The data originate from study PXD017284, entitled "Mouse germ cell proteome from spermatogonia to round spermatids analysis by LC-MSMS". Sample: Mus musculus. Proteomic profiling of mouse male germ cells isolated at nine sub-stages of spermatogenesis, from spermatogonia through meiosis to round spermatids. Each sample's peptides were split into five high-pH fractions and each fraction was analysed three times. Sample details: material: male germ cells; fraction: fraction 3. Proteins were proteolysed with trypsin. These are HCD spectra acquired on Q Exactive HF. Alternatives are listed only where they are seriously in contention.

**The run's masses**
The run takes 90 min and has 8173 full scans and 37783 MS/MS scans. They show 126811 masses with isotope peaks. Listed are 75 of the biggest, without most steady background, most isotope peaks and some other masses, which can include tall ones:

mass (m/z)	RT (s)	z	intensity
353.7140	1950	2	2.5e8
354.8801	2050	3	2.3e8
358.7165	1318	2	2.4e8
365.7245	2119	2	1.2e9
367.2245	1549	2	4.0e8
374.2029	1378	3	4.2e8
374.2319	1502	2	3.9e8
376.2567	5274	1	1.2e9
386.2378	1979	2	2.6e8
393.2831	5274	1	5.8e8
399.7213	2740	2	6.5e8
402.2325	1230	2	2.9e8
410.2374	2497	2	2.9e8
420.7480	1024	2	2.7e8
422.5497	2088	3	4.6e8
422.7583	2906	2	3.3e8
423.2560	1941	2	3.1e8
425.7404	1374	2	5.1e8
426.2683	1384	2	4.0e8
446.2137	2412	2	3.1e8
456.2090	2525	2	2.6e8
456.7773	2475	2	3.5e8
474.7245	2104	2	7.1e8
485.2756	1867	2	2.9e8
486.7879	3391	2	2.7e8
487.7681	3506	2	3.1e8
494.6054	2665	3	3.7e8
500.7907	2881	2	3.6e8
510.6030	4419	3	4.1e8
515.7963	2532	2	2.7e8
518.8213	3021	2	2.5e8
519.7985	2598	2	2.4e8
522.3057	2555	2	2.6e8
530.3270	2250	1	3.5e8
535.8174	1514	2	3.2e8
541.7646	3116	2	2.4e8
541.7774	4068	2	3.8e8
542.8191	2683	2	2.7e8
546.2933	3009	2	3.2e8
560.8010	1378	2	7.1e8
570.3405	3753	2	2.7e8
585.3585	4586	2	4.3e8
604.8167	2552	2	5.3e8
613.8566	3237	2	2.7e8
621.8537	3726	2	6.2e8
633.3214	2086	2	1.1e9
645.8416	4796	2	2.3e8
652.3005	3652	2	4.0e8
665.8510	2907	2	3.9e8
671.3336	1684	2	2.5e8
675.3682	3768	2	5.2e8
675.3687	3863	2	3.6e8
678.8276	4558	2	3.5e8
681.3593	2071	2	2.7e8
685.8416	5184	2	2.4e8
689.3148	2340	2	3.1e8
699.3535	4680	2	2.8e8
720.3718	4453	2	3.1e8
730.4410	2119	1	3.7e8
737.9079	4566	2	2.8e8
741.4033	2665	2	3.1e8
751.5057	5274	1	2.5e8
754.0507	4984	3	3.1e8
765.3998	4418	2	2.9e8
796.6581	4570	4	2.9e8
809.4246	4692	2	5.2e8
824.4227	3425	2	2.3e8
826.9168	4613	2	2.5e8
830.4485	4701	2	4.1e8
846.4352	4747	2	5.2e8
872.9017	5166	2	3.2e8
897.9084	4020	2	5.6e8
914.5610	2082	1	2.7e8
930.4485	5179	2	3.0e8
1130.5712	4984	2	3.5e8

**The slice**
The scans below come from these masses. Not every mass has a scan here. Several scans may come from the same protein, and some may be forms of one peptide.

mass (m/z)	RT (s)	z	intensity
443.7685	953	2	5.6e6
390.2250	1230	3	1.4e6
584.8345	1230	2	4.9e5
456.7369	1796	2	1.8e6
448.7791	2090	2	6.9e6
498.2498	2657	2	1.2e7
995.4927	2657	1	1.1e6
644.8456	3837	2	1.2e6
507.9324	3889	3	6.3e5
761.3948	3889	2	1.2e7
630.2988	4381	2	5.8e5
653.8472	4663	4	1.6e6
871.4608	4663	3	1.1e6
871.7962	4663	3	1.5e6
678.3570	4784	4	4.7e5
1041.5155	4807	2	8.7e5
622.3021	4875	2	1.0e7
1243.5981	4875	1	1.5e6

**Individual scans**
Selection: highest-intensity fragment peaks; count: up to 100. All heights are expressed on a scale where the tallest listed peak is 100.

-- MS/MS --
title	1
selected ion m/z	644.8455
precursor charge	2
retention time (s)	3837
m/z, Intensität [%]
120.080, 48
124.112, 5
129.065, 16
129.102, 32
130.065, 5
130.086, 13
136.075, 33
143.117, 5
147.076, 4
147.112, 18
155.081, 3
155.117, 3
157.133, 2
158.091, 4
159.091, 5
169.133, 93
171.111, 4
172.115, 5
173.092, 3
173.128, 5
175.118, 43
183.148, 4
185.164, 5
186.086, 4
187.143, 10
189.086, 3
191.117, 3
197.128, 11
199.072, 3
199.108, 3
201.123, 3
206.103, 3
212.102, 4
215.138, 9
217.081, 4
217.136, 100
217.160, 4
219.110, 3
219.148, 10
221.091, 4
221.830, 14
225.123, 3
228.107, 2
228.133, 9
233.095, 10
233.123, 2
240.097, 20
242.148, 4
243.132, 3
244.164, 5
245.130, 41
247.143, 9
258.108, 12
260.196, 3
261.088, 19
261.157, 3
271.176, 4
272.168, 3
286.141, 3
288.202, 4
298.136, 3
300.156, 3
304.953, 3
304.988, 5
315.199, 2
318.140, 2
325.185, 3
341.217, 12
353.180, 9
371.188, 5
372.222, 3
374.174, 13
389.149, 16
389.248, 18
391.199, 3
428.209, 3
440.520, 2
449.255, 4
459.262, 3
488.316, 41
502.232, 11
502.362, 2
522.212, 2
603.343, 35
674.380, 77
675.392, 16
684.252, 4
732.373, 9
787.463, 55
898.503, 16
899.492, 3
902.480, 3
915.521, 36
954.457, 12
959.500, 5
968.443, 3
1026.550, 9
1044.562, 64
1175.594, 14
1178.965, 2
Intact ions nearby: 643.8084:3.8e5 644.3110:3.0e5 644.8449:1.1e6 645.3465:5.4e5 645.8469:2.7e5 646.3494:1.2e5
Identified fragments: y1-NH3 at 158.091 | internal VT-CO at 173.128 | y1 at 175.118 | internal TL-CO at 187.143 | internal TL-H2O at 197.128 | internal VT at 201.123 | internal TL at 215.138 | a2 at 217.136 | internal ME-CO at 233.095 | internal EQ-H2O at 240.097 | internal QL at 242.148 | b2 at 245.130 | internal EQ at 258.108 | internal ME at 261.088 | y2-NH3 at 271.176 | y2 at 288.202 | internal LAD at 300.156 | internal EQL-H2O at 353.180 | internal EQL at 371.188 | y3-NH3 at 372.222 | b3 at 374.174 | internal MEQ at 389.149 | y3 at 389.248 | internal QLAD at 428.209 | y8-H2O++ at 449.255 | y4 at 488.316 | b4 at 502.232 | y5 at 603.343 | y6 at 674.380 | y7 at 787.463 | y8 at 915.521 | y9-H2O at 1026.550 | y9 at 1044.562 | y10 at 1175.594
Best match: IMEQLADVTLR
Estimated confidence: 99%
Protein: TBC1 domain family member 8 (Tbc1d8, Q9Z1A9)

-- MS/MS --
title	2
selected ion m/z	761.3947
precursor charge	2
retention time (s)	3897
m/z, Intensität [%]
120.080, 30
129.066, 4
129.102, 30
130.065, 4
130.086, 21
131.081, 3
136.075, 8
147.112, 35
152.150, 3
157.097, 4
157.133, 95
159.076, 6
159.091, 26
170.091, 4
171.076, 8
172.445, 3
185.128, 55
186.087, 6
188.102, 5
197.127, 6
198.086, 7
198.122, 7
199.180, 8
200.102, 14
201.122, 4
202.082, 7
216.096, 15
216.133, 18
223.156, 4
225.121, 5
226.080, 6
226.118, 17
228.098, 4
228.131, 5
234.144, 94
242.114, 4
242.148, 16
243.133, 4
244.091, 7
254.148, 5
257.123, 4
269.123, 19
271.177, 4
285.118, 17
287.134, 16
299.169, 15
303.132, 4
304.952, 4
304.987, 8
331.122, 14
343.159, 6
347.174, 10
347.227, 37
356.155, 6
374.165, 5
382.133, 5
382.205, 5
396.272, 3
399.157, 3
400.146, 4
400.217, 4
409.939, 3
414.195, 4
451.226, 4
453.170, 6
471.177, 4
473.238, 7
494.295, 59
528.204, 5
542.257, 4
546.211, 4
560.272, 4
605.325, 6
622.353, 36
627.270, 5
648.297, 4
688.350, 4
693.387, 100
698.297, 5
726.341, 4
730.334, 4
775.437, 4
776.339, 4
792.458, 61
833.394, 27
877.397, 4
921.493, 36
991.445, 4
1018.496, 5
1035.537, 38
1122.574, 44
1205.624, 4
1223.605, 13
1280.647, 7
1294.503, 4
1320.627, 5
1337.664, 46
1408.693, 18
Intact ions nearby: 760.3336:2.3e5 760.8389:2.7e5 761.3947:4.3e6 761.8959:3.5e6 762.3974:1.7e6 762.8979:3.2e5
Identified fragments: imm F at 120.080 | internal AG at 129.066 | y1-H2O at 129.102 | y1-NH3 at 130.086 | internal GT-CO at 131.081 | y1 at 147.112 | a2 at 157.133 | internal GT at 159.076 | b2 at 185.128 | internal AGG at 186.087 | internal GGT-H2O at 198.086 | internal AQ at 200.102 | internal LS at 201.122 | internal SN at 202.082 | internal GGT at 216.096 | y2-H2O at 216.133 | internal NE-H2O at 226.080 | y2 at 234.144 | b3 at 242.148 | internal NE at 244.091 | a4 at 271.177 | internal AGGT at 287.134 | b4 at 299.169 | internal SNE at 331.122 | internal NEV at 343.159 | y3 at 347.227 | b5-H2O at 382.205 | b5 at 400.217 | internal NEVA at 414.195 | y4 at 494.295 | y5-NH3 at 605.325 | y5 at 622.353 | y6 at 693.387 | b8 at 730.334 | y7-NH3 at 775.437 | y7 at 792.458 | y8 at 921.493 | y9 at 1035.537 | y10 at 1122.574 | y12 at 1280.647 | y13-NH3 at 1320.627 | y13 at 1337.664 | y14 at 1408.693
Best match: IAGGTSNEVAQFLSK
Estimated confidence: 99%
Protein: Epithelial splicing regulatory protein 1 (Esrp1, Q3US41)

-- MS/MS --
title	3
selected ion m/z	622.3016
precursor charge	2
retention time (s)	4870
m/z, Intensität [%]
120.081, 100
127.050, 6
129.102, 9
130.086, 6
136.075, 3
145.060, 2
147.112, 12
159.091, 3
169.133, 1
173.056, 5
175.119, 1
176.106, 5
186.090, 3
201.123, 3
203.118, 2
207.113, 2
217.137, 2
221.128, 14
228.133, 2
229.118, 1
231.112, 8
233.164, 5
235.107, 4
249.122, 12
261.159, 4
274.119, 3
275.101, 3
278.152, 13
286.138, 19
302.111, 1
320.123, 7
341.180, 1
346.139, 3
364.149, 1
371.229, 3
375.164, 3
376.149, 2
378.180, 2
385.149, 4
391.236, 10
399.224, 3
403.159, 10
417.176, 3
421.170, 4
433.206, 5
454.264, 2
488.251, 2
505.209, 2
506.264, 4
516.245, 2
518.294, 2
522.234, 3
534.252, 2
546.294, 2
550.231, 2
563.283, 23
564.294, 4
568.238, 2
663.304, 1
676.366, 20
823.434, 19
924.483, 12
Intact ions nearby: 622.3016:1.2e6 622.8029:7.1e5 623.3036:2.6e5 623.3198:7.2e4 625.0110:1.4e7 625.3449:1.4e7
Identified fragments: imm F at 120.081 | y1-H2O at 129.102 | y1-NH3 at 130.086 | a2 at 145.060 | y1 at 147.112 | b2 at 173.056 | internal DL-CO at 201.123 | internal FT-CO at 221.128 | internal DL at 229.118 | internal FT-H2O at 231.112 | internal FI-CO at 233.164 | internal FT at 249.122 | internal FI at 261.159 | y2 at 278.152 | internal IGD at 286.138 | b3-H2O at 302.111 | b3 at 320.123 | internal DFT-H2O at 346.139 | internal DFT at 364.149 | y3 at 391.236 | internal IGDL at 399.224 | b4-H2O at 403.159 | internal GDLM at 417.176 | b4 at 421.170 | internal FIGD at 433.206 | y4-H2O at 488.251 | y4 at 506.264 | b5-H2O at 550.231 | y5 at 563.283 | b5 at 568.238 | y6 at 676.366 | y7 at 823.434 | y8 at 924.483
Best match: GDFTFIGDLMK
Estimated confidence: 99%
Protein: Non-SMC condensin I complex, subunit G (Ncapg, E9PWG6)

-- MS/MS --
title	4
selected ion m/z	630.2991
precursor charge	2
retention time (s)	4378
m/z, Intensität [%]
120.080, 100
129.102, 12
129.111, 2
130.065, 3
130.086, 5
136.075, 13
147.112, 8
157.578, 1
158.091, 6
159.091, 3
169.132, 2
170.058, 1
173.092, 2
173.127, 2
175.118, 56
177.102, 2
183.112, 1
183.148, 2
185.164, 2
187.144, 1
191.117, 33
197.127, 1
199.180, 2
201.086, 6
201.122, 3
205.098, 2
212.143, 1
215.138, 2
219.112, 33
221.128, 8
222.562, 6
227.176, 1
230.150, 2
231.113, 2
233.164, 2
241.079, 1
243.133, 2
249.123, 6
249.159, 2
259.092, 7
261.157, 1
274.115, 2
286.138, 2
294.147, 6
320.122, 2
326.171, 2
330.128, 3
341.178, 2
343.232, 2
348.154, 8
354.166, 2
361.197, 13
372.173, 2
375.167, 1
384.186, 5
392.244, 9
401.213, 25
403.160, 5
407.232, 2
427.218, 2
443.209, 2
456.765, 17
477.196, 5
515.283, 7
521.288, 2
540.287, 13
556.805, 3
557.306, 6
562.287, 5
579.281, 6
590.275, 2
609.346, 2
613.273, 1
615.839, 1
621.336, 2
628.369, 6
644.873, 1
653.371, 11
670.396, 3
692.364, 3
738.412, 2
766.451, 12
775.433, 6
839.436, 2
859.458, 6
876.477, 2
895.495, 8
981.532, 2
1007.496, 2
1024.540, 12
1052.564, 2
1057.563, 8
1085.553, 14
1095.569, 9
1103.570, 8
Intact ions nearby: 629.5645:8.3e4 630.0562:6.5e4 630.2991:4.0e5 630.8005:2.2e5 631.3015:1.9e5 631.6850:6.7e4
Relative to scan 3, this peptide measures about 15.99 Da heavier. Recurring here: that scan's b3 and y1. Shifted by that mass: scan 3's y2 to 294.147, y3 to 407.232, y5 to 579.281, y6 to 692.364, y7 to 839.436.
Identified fragments: imm F at 120.080 | y1-H2O at 129.102 | y1-NH3 at 130.086 | y1 at 147.112 | y2-CH4SO at 230.150 | internal IGD at 286.138 | y2 at 294.147 | b3 at 320.122 | y3-CH4SO at 343.232 | b4-H2O at 403.160 | y3 at 407.232 | y5-CH4SO at 515.283 | y5 at 579.281 | y6-CH4SO at 628.369 | y6 at 692.364 | y7-CH4SO at 775.433 | y7 at 839.436 | y8-CH4SO at 876.477
Best match: GDFTFIGDLM[+15.9949]K
Estimated confidence: 99%
Protein: Non-SMC condensin I complex, subunit G (Ncapg, E9PWG6)

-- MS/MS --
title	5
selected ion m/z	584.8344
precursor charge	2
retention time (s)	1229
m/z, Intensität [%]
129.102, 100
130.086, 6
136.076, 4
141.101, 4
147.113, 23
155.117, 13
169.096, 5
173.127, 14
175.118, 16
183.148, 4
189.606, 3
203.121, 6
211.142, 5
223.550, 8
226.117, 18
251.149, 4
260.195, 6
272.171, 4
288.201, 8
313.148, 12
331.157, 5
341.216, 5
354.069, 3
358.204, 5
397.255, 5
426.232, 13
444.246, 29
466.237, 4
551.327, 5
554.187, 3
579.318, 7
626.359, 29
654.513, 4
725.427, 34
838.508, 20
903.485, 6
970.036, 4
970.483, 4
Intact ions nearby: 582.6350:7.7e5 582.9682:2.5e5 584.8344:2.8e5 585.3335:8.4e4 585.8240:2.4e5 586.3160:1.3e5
Identified fragments: y1-H2O at 129.102 | y1-NH3 at 130.086 | y1 at 147.113 | internal HL at 251.149 | y2 at 260.195 | b3-H2O at 313.148 | b3 at 331.157 | y3 at 397.255 | b4-H2O at 426.232 | b4 at 444.246 | y5-H2O at 551.327 | y6 at 626.359 | y7 at 725.427 | y8 at 838.508
Best match: SDKLVGTAHLK
Estimated confidence: 99%
Protein: Coiled-coil and C2 domain-containing protein 1B (Cc2d1b, Q8BRN9)

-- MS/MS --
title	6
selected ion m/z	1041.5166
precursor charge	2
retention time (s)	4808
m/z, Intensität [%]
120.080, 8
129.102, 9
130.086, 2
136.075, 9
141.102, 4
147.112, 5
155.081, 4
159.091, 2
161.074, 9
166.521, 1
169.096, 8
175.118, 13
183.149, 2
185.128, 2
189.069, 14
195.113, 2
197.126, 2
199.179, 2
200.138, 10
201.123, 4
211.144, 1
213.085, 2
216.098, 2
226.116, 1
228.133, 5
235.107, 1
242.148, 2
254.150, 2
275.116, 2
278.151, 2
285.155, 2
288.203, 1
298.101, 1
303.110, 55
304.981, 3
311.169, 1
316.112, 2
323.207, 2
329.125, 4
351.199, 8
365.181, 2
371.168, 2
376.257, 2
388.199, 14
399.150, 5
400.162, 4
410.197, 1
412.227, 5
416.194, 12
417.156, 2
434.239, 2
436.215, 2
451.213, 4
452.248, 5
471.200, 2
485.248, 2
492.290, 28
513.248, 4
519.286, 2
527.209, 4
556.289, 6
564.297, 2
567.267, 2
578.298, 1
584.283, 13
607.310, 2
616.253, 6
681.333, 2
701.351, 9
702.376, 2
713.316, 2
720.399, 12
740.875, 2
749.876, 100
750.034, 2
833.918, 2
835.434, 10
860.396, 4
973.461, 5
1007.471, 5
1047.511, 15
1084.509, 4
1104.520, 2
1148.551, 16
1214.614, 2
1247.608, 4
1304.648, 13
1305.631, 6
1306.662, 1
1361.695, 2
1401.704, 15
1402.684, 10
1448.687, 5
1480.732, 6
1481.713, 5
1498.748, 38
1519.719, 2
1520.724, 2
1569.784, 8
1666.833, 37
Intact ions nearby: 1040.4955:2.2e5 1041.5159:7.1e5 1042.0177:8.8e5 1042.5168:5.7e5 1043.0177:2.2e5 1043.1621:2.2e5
Identified fragments: imm F at 120.080 | internal PA-CO at 141.102 | internal PG at 155.081 | a2 at 161.074 | internal PA at 169.096 | y1 at 175.118 | internal LP-CO at 183.149 | b2 at 189.069 | internal PP at 195.113 | internal NL-CO at 200.138 | internal VT at 201.123 | internal LP at 211.144 | internal PD at 213.085 | internal NL at 228.133 | internal PGV at 254.150 | a3 at 275.116 | b3 at 303.110 | internal PPGV at 351.199 | a4 at 388.199 | b4 at 416.194 | internal PPGVT at 452.248 | y4 at 492.290 | b5 at 513.248 | a6 at 556.289 | b6 at 584.283 | y5 at 607.310 | b7 at 681.333 | y13++ at 701.351 | y6 at 720.399 | y14-H2O++ at 740.875 | y14++ at 749.876 | y16++ at 833.918 | y7 at 835.434 | y9 at 1047.511 | y10 at 1148.551 | b13 at 1247.608 | y12 at 1304.648 | y13 at 1401.704 | y14-H2O at 1480.732 | y14-NH3 at 1481.713 | y14 at 1498.748 | y15 at 1569.784 | y16 at 1666.833
Best match: GMNLPAPPGVTPDDLDAFVR
Estimated confidence: 99%
Protein: Coiled-coil and C2 domain-containing protein 1B (Cc2d1b, Q8BRN9)

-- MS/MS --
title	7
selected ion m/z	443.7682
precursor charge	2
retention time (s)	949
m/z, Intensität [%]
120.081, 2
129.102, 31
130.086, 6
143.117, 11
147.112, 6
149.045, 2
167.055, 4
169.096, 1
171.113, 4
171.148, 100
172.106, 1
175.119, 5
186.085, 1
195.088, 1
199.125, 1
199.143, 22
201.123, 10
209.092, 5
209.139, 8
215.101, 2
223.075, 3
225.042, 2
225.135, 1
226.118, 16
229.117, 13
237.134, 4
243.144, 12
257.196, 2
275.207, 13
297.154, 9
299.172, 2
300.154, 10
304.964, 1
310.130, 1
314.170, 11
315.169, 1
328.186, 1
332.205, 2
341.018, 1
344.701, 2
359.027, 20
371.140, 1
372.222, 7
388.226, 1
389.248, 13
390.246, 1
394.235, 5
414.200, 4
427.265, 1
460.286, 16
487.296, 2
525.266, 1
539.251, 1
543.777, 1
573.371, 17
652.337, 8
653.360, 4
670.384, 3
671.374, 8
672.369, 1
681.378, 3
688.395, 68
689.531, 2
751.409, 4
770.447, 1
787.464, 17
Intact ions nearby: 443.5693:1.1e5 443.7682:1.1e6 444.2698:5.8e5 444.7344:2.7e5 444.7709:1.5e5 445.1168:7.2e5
Identified fragments: y1-H2O at 129.102 | y1-NH3 at 130.086 | y1 at 147.112 | a2 at 171.148 | internal AN at 186.085 | b2 at 199.143 | internal DL-CO at 201.123 | internal VD at 215.101 | internal DL at 229.117 | internal NK at 243.144 | y2-H2O at 257.196 | y2 at 275.207 | internal LAN at 299.172 | internal DLA at 300.154 | b3 at 314.170 | internal VDL at 328.186 | y6++ at 344.701 | y3-NH3 at 372.222 | y3 at 389.248 | y7++ at 394.235 | internal DLAN at 414.200 | internal LANK at 427.265 | y4 at 460.286 | y5 at 573.371 | y6-H2O at 670.384 | y6-NH3 at 671.374 | y6 at 688.395 | y7 at 787.464
Best match: VVDLANKK
Estimated confidence: 99%
Protein: Epithelial splicing regulatory protein 1 (Esrp1, Q3US41)

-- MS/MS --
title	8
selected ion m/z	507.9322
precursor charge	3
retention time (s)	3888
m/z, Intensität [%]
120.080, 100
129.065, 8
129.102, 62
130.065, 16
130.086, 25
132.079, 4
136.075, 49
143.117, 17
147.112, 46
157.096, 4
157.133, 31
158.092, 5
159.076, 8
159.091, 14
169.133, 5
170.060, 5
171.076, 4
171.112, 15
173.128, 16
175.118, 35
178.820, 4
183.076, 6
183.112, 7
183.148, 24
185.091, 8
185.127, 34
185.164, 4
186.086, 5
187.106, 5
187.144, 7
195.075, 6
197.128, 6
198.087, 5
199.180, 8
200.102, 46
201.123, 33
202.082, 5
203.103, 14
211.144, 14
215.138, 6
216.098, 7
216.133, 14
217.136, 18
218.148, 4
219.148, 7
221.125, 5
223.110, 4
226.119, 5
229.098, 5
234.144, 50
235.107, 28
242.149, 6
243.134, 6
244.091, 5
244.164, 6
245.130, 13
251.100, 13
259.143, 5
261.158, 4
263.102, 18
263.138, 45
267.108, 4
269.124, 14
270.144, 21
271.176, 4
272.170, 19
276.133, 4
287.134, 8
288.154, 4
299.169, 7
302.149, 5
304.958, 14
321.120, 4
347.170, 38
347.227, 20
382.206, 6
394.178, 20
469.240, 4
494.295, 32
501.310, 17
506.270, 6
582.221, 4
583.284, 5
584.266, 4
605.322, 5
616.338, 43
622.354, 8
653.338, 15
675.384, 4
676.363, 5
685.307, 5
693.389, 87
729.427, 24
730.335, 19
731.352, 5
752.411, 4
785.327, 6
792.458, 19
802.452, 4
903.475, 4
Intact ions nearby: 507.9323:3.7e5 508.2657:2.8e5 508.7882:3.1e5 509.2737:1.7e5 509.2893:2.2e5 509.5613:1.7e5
Same neutral mass as scan 2, at another charge and at about the same time. The peaks in common include scan 2's b8, y1, y2, y3, y4, y5, y6 and y7.
Identified fragments: imm F at 120.080 | y1-H2O at 129.102 | y1-NH3 at 130.086 | y1 at 147.112 | a2 at 157.133 | b2 at 185.127 | internal AGG at 186.086 | internal GGT-H2O at 198.087 | internal GGT at 216.098 | y2-H2O at 216.133 | y2 at 234.144 | b3 at 242.149 | a4 at 271.176 | internal AGGT at 287.134 | b4 at 299.169 | internal AQF at 347.170 | y3 at 347.227 | b5-H2O at 382.206 | b6-H2O at 469.240 | y4 at 494.295 | b7-H2O at 583.284 | b7-NH3 at 584.266 | y5-NH3 at 605.322 | y5 at 622.354 | y6-H2O at 675.384 | y6-NH3 at 676.363 | y6 at 693.389 | b8 at 730.335 | y7 at 792.458
Best match: IAGGTSNEVAQFLSK
Estimated confidence: 99%
Protein: Epithelial splicing regulatory protein 1 (Esrp1, Q3US41)

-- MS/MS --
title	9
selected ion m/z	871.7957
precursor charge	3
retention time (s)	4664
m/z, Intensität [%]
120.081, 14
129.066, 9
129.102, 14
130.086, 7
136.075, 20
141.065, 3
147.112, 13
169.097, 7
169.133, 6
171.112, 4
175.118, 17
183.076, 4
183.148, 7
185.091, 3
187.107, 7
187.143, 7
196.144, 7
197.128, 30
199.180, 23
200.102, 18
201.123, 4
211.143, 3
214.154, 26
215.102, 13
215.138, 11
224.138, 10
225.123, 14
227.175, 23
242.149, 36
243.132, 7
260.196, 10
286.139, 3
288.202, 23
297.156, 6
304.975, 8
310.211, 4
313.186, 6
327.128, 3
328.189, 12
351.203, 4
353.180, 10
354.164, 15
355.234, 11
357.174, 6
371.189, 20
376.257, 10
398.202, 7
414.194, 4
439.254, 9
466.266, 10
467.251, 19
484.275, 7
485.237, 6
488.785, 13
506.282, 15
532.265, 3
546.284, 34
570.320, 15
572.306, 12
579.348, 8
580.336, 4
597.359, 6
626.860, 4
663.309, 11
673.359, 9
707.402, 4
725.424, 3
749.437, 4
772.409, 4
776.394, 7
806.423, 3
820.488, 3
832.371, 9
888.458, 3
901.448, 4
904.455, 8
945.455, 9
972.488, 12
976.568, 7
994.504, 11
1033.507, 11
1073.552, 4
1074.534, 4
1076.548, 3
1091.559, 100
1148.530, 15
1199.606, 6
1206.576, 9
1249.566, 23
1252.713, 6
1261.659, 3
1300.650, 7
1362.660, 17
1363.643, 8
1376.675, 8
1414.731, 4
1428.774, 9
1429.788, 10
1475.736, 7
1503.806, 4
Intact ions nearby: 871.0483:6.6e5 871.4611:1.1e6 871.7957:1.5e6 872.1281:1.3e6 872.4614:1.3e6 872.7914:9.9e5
Identified fragments: imm F at 120.081 | y1-H2O at 129.102 | y1-NH3 at 130.086 | y1 at 147.112 | a2 at 214.154 | b2-H2O at 224.138 | b2-NH3 at 225.123 | b2 at 242.149 | y2 at 260.196 | internal GLD at 286.139 | internal QLA at 313.186 | b3-H2O at 353.180 | b3-NH3 at 354.164 | internal ILQ at 355.234 | b3 at 371.189 | internal QGLD at 414.194 | b4-H2O at 466.266 | b4-NH3 at 467.251 | b4 at 484.275 | y9++ at 546.284 | b5-H2O at 579.348 | b5-NH3 at 580.336 | b5 at 597.359 | y5 at 673.359 | b6-H2O at 707.402 | b6 at 725.424 | b7-H2O at 820.488 | y8 at 994.504 | y9-H2O at 1073.552 | y9-NH3 at 1074.534 | y9 at 1091.559 | y10 at 1206.576 | y12 at 1376.675 | b14-H2O at 1503.806
Best match: QLEILQLAQAQGLDPPSHHFELK with an M+1 precursor
Estimated confidence: 99%
Protein: Coiled-coil and C2 domain-containing protein 1B (Cc2d1b, Q8BRN9)

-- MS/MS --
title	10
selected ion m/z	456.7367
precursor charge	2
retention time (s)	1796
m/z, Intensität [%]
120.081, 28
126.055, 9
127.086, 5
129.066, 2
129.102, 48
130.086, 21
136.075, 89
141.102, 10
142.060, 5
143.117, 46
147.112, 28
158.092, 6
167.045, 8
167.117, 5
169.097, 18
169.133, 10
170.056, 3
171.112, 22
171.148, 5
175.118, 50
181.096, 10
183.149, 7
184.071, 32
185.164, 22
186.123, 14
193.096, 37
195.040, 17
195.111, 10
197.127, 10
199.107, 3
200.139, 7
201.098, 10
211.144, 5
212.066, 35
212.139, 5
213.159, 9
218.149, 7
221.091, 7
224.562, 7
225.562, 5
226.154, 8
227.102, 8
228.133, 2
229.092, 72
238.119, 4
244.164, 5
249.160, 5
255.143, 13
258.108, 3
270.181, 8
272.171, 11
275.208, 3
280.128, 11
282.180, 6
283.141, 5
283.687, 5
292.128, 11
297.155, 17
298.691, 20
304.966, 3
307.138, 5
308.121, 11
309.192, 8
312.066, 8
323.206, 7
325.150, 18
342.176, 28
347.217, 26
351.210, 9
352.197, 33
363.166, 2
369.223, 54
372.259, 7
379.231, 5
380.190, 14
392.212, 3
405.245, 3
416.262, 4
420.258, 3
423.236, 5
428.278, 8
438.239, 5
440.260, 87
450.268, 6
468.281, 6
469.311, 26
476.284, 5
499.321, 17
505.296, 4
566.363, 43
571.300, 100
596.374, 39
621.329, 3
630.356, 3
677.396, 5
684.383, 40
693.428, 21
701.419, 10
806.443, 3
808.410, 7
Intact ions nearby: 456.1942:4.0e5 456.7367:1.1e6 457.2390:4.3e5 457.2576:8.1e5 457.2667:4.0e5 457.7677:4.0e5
Identified fragments: y1-NH3 at 158.092 | y1 at 175.118 | a2 at 201.098 | b2-NH3 at 212.066 | b2 at 229.092 | y2-NH3 at 255.143 | y2 at 272.171 | b3-NH3 at 325.150 | b3 at 342.176 | y3-H2O at 351.210 | y3-NH3 at 352.197 | y3 at 369.223 | y4-NH3 at 423.236 | y4 at 440.260 | y5 at 571.300 | y6 at 684.383
Best match: NNLMAPPR
Estimated confidence: 99%
Protein: MYG1 exonuclease (Myg1, Q9JK81)
Probable second peptide in the scan: AVVIYQEPPPKK, 3+, precursor 456.93. Ions: y1 at 147.112 | b2 at 171.112 | b3 at 270.181 | y2 at 275.208 | y3 at 372.259 | y4 at 469.311 | y5 at 566.363

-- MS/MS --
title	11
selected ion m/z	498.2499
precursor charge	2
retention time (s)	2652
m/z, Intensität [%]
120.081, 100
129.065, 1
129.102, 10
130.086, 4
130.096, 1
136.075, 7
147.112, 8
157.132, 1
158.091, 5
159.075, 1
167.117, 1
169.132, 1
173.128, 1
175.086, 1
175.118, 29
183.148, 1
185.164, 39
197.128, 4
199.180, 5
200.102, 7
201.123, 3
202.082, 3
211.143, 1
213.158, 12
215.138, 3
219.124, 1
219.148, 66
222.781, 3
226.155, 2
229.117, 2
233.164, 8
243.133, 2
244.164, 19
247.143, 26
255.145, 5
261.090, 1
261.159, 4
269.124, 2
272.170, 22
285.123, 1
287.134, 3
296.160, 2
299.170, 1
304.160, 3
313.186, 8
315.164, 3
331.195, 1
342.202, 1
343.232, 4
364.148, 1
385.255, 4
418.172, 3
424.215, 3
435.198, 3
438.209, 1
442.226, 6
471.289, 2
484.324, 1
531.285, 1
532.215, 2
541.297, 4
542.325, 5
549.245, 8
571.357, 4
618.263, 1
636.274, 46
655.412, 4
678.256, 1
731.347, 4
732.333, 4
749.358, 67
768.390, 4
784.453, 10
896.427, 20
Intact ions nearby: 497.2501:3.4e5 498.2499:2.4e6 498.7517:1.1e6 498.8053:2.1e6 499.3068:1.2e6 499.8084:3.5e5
Identified fragments: imm F at 120.081 | y1-NH3 at 158.091 | internal LS-CO at 173.128 | y1 at 175.118 | internal LS at 201.123 | internal SN at 202.082 | a2 at 219.148 | internal FL-CO at 233.164 | b2 at 247.143 | internal ME at 261.090 | internal FL at 261.159 | y2-NH3 at 287.134 | y2 at 304.160 | internal LSN at 315.164 | y3-NH3 at 418.172 | y3 at 435.198 | y4-NH3 at 532.215 | y4 at 549.245 | y5-H2O at 618.263 | y5 at 636.274 | y6-H2O at 731.347 | y6-NH3 at 732.333 | y6 at 749.358 | y7 at 896.427
Best match: VFLSNMER
Estimated confidence: 99%
Protein: Inositol monophosphatase 2 (Impa2, Q91UZ5)
Probable second peptide in the scan: LVEIAQVPK, 2+, precursor 498.81. Ions: y1 at 147.112 | b2 at 213.158 | y2 at 244.164 | b3 at 342.202 | y3 at 343.232 | y4 at 471.289 | y5 at 542.325 | y6 at 655.412 | y7 at 784.453

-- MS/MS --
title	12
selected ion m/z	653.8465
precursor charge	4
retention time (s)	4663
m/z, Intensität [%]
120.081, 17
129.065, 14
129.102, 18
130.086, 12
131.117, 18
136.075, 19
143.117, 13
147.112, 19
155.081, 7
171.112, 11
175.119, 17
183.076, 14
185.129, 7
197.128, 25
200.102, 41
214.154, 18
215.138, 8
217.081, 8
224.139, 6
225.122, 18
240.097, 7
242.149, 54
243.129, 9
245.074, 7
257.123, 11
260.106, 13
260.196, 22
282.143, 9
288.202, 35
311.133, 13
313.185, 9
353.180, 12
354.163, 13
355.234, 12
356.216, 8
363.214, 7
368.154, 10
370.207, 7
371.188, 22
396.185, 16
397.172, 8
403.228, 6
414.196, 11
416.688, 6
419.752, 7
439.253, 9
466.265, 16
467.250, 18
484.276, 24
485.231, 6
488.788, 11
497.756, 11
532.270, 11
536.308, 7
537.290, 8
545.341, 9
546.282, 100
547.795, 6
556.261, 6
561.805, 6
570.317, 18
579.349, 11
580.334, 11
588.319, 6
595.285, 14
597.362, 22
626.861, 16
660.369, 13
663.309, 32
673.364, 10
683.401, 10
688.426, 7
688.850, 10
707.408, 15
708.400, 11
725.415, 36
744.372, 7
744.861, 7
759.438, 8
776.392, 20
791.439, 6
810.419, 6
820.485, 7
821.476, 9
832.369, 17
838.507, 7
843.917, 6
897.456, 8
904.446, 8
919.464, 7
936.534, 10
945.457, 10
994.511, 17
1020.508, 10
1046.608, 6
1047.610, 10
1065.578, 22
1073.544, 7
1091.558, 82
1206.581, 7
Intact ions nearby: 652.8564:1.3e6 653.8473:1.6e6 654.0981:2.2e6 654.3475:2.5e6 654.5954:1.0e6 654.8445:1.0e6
Identified fragments: imm F at 120.081 | y1-H2O at 129.102 | y1-NH3 at 130.086 | internal GL-CO at 143.117 | y1 at 147.112 | internal GL at 171.112 | internal LA at 185.129 | internal AQ at 200.102 | a2 at 214.154 | b2-H2O at 224.139 | b2-NH3 at 225.122 | b2 at 242.149 | internal AQG at 257.123 | y2 at 260.196 | internal PPS at 282.143 | internal QLA at 313.185 | b3-H2O at 353.180 | b3-NH3 at 354.163 | internal ILQ at 355.234 | internal LEI at 356.216 | internal AQGL at 370.207 | b3 at 371.188 | internal DPPS at 397.172 | internal QGLD at 414.196 | b4-H2O at 466.265 | b4-NH3 at 467.250 | b4 at 484.276 | y8++ at 497.756 | y4 at 536.308 | y9++ at 546.282 | internal PPSHH at 556.261 | b5-H2O at 579.349 | b5-NH3 at 580.334 | y10-NH3++ at 595.285 | b5 at 597.362 | y5 at 673.364 | y12++ at 688.850 | b6-H2O at 707.408 | b6-NH3 at 708.400 | b6 at 725.415 | y13-NH3++ at 744.372 | y6 at 810.419 | b7-H2O at 820.485 | b7-NH3 at 821.476 | b7 at 838.507 | y15-NH3++ at 843.917 | y7 at 897.456 | y8 at 994.511 | y9-H2O at 1073.544 | y9 at 1091.558 | y10 at 1206.581
Best match: QLEILQLAQAQGLDPPSHHFELK
Estimated confidence: 99%
Protein: Coiled-coil and C2 domain-containing protein 1B (Cc2d1b, Q8BRN9)

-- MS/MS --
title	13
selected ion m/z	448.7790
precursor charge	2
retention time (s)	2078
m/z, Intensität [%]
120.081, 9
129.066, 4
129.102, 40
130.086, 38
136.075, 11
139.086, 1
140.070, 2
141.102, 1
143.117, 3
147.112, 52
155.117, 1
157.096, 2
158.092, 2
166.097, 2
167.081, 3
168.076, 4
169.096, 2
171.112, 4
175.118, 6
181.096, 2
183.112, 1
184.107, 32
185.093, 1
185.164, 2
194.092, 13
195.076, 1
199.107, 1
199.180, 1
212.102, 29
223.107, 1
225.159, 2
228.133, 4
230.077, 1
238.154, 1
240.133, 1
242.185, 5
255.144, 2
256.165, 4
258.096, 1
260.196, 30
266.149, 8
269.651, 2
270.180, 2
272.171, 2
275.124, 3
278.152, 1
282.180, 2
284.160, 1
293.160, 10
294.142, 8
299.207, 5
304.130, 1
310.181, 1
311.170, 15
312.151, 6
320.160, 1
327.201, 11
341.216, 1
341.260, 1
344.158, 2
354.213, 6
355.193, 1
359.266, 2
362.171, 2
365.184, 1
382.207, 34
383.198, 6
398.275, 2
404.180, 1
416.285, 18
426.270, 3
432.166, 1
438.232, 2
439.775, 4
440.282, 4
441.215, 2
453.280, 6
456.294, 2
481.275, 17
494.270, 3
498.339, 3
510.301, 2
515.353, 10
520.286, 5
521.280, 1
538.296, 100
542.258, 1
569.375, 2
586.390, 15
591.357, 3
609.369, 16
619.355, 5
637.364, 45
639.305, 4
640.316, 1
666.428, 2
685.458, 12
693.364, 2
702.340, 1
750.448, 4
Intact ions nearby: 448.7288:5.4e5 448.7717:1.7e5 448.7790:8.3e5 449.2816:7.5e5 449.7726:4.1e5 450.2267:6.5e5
Identified fragments: -
Best match: unassigned

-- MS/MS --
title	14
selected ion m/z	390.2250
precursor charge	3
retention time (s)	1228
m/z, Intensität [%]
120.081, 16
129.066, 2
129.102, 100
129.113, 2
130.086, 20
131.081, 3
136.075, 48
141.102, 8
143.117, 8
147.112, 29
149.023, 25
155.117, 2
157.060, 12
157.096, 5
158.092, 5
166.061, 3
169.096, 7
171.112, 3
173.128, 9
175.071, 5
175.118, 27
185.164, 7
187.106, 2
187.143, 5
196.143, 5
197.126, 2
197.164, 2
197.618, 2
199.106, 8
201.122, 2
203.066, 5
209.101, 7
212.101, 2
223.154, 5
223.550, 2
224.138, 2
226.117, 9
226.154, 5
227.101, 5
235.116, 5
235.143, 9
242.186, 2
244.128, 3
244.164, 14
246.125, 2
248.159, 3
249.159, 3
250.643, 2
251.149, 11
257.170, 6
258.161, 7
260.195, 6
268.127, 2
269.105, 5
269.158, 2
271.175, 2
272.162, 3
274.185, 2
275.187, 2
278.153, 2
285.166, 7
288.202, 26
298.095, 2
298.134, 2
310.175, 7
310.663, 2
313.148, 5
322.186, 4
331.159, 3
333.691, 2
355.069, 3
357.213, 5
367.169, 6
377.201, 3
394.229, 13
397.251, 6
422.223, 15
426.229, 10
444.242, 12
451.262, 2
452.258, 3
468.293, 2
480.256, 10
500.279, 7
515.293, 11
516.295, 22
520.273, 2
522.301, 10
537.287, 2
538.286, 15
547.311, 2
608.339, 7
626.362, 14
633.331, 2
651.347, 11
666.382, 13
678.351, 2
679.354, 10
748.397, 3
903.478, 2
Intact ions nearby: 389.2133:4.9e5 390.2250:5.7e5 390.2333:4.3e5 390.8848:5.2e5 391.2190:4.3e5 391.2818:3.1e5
Same neutral mass as scan 5, in a different charge state and at about the same time. The peaks in common include that scan's b3, b4, y1, y2, y3 and y6.
Identified fragments: y1-H2O at 129.102 | y1-NH3 at 130.086 | y1 at 147.112 | a2 at 175.071 | b2 at 203.066 | y2-H2O at 242.186 | y2 at 260.195 | b5++ at 272.162 | b3-H2O at 313.148 | b3 at 331.159 | y3 at 397.251 | b4-H2O at 426.229 | b4 at 444.242 | y4-NH3 at 451.262 | y4 at 468.293 | y6 at 626.362
Best match: SDKLVGTAHLK
Estimated confidence: 99%
Protein: Coiled-coil and C2 domain-containing protein 1B (Cc2d1b, Q8BRN9)
Probable second peptide in the scan: RGAHPEAYLR, 3+, precursor 390.54. Ions: y1 at 175.118 | b3 at 285.166 | y2 at 288.202 | b4 at 422.223 | y4 at 522.301 | y5 at 651.347 | y6 at 748.397

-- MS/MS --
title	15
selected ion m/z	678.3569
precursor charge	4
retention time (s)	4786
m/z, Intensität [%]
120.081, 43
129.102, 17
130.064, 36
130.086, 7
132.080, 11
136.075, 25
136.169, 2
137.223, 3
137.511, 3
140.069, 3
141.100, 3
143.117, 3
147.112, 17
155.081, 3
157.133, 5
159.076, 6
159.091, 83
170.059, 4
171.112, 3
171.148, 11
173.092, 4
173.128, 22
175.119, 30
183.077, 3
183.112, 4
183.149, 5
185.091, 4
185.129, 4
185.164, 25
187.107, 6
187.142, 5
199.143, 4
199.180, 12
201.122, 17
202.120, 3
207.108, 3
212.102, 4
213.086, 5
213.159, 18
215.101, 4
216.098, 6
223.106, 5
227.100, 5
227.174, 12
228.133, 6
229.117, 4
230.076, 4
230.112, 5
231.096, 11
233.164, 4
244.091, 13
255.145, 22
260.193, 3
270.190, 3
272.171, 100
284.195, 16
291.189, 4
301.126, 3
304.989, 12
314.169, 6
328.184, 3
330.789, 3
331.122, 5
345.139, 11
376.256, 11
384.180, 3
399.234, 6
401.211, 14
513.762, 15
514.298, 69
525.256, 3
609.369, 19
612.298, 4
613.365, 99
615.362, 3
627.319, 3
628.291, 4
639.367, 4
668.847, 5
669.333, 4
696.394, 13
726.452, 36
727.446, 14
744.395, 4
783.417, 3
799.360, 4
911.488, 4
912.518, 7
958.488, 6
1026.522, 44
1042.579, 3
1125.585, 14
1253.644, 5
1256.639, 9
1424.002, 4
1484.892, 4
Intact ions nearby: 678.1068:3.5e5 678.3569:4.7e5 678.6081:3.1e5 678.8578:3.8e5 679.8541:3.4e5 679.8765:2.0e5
Identified fragments: imm W at 159.091 | internal LS-CO at 173.128 | y1 at 175.119 | internal LS-H2O at 183.112 | internal LV-CO at 185.164 | internal DV-CO at 187.107 | internal LS at 201.122 | internal QT-H2O at 212.102 | internal TE-H2O at 213.086 | internal LV at 213.159 | internal DV at 215.101 | internal SQ at 216.098 | internal EP at 227.100 | internal VQ at 228.133 | internal QT at 230.112 | internal TE at 231.096 | internal QD at 244.091 | y2-NH3 at 255.145 | b2 at 270.190 | y2 at 272.171 | internal NW at 301.126 | internal SQD at 331.122 | internal TEN at 345.139 | b3 at 399.234 | y3 at 401.211 | b9++ at 513.762 | y4 at 514.298 | b5 at 609.369 | y5 at 613.365 | b11++ at 627.319 | internal PLSSQD at 628.291 | b12-H2O++ at 668.847 | b12-NH3++ at 669.333 | b6 at 696.394 | y6 at 726.452 | b8 at 911.488 | y7 at 912.518 | b9 at 1026.522 | b10 at 1125.585 | b11 at 1253.644 | y10 at 1256.639
Best match: LREPLSSQDVQTVTENWLVLEPR with an M+1 precursor
Estimated confidence: 99%
Protein: Coiled-coil and C2 domain-containing protein 1B (Cc2d1b, Q8BRN9)

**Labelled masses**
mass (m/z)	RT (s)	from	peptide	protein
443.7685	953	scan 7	VVDLANKK	Esrp1
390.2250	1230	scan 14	SDKLVGTAHLK	Cc2d1b
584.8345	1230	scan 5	SDKLVGTAHLK	Cc2d1b
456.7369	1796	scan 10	NNLMAPPR	Myg1
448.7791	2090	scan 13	unknown	-
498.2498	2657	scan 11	VFLSNMER	Impa2
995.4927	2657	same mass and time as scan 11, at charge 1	VFLSNMER	Impa2
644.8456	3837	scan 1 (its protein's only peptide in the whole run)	IMEQLADVTLR	Tbc1d8 (rests on one peptide)
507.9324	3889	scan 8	IAGGTSNEVAQFLSK	Esrp1
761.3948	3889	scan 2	IAGGTSNEVAQFLSK	Esrp1
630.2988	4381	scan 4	GDFTFIGDLM[+15.9949]K	Ncapg
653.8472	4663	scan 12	QLEILQLAQAQGLDPPSHHFELK	Cc2d1b
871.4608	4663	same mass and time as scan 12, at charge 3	QLEILQLAQAQGLDPPSHHFELK	Cc2d1b
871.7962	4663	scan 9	QLEILQLAQAQGLDPPSHHFELK with an M+1 precursor	Cc2d1b
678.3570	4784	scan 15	LREPLSSQDVQTVTENWLVLEPR with an M+1 precursor	Cc2d1b
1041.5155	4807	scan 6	GMNLPAPPGVTPDDLDAFVR	Cc2d1b
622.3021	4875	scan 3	GDFTFIGDLMK	Ncapg
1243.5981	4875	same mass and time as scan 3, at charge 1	GDFTFIGDLMK	Ncapg

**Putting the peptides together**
- Scans 2, 7 and 8: 2 peptides of Epithelial splicing regulatory protein 1 (Esrp1, Q3US41). These scans cover residues 37-44 and 307-321 of its 680 residues.
- Scans 5, 6, 9, 12, 14 and 15: 4 peptides of Coiled-coil and C2 domain-containing protein 1B (Cc2d1b, Q8BRN9). These scans cover residues 653-675, 698-717, 781-791 and 824-846 of its 848 residues.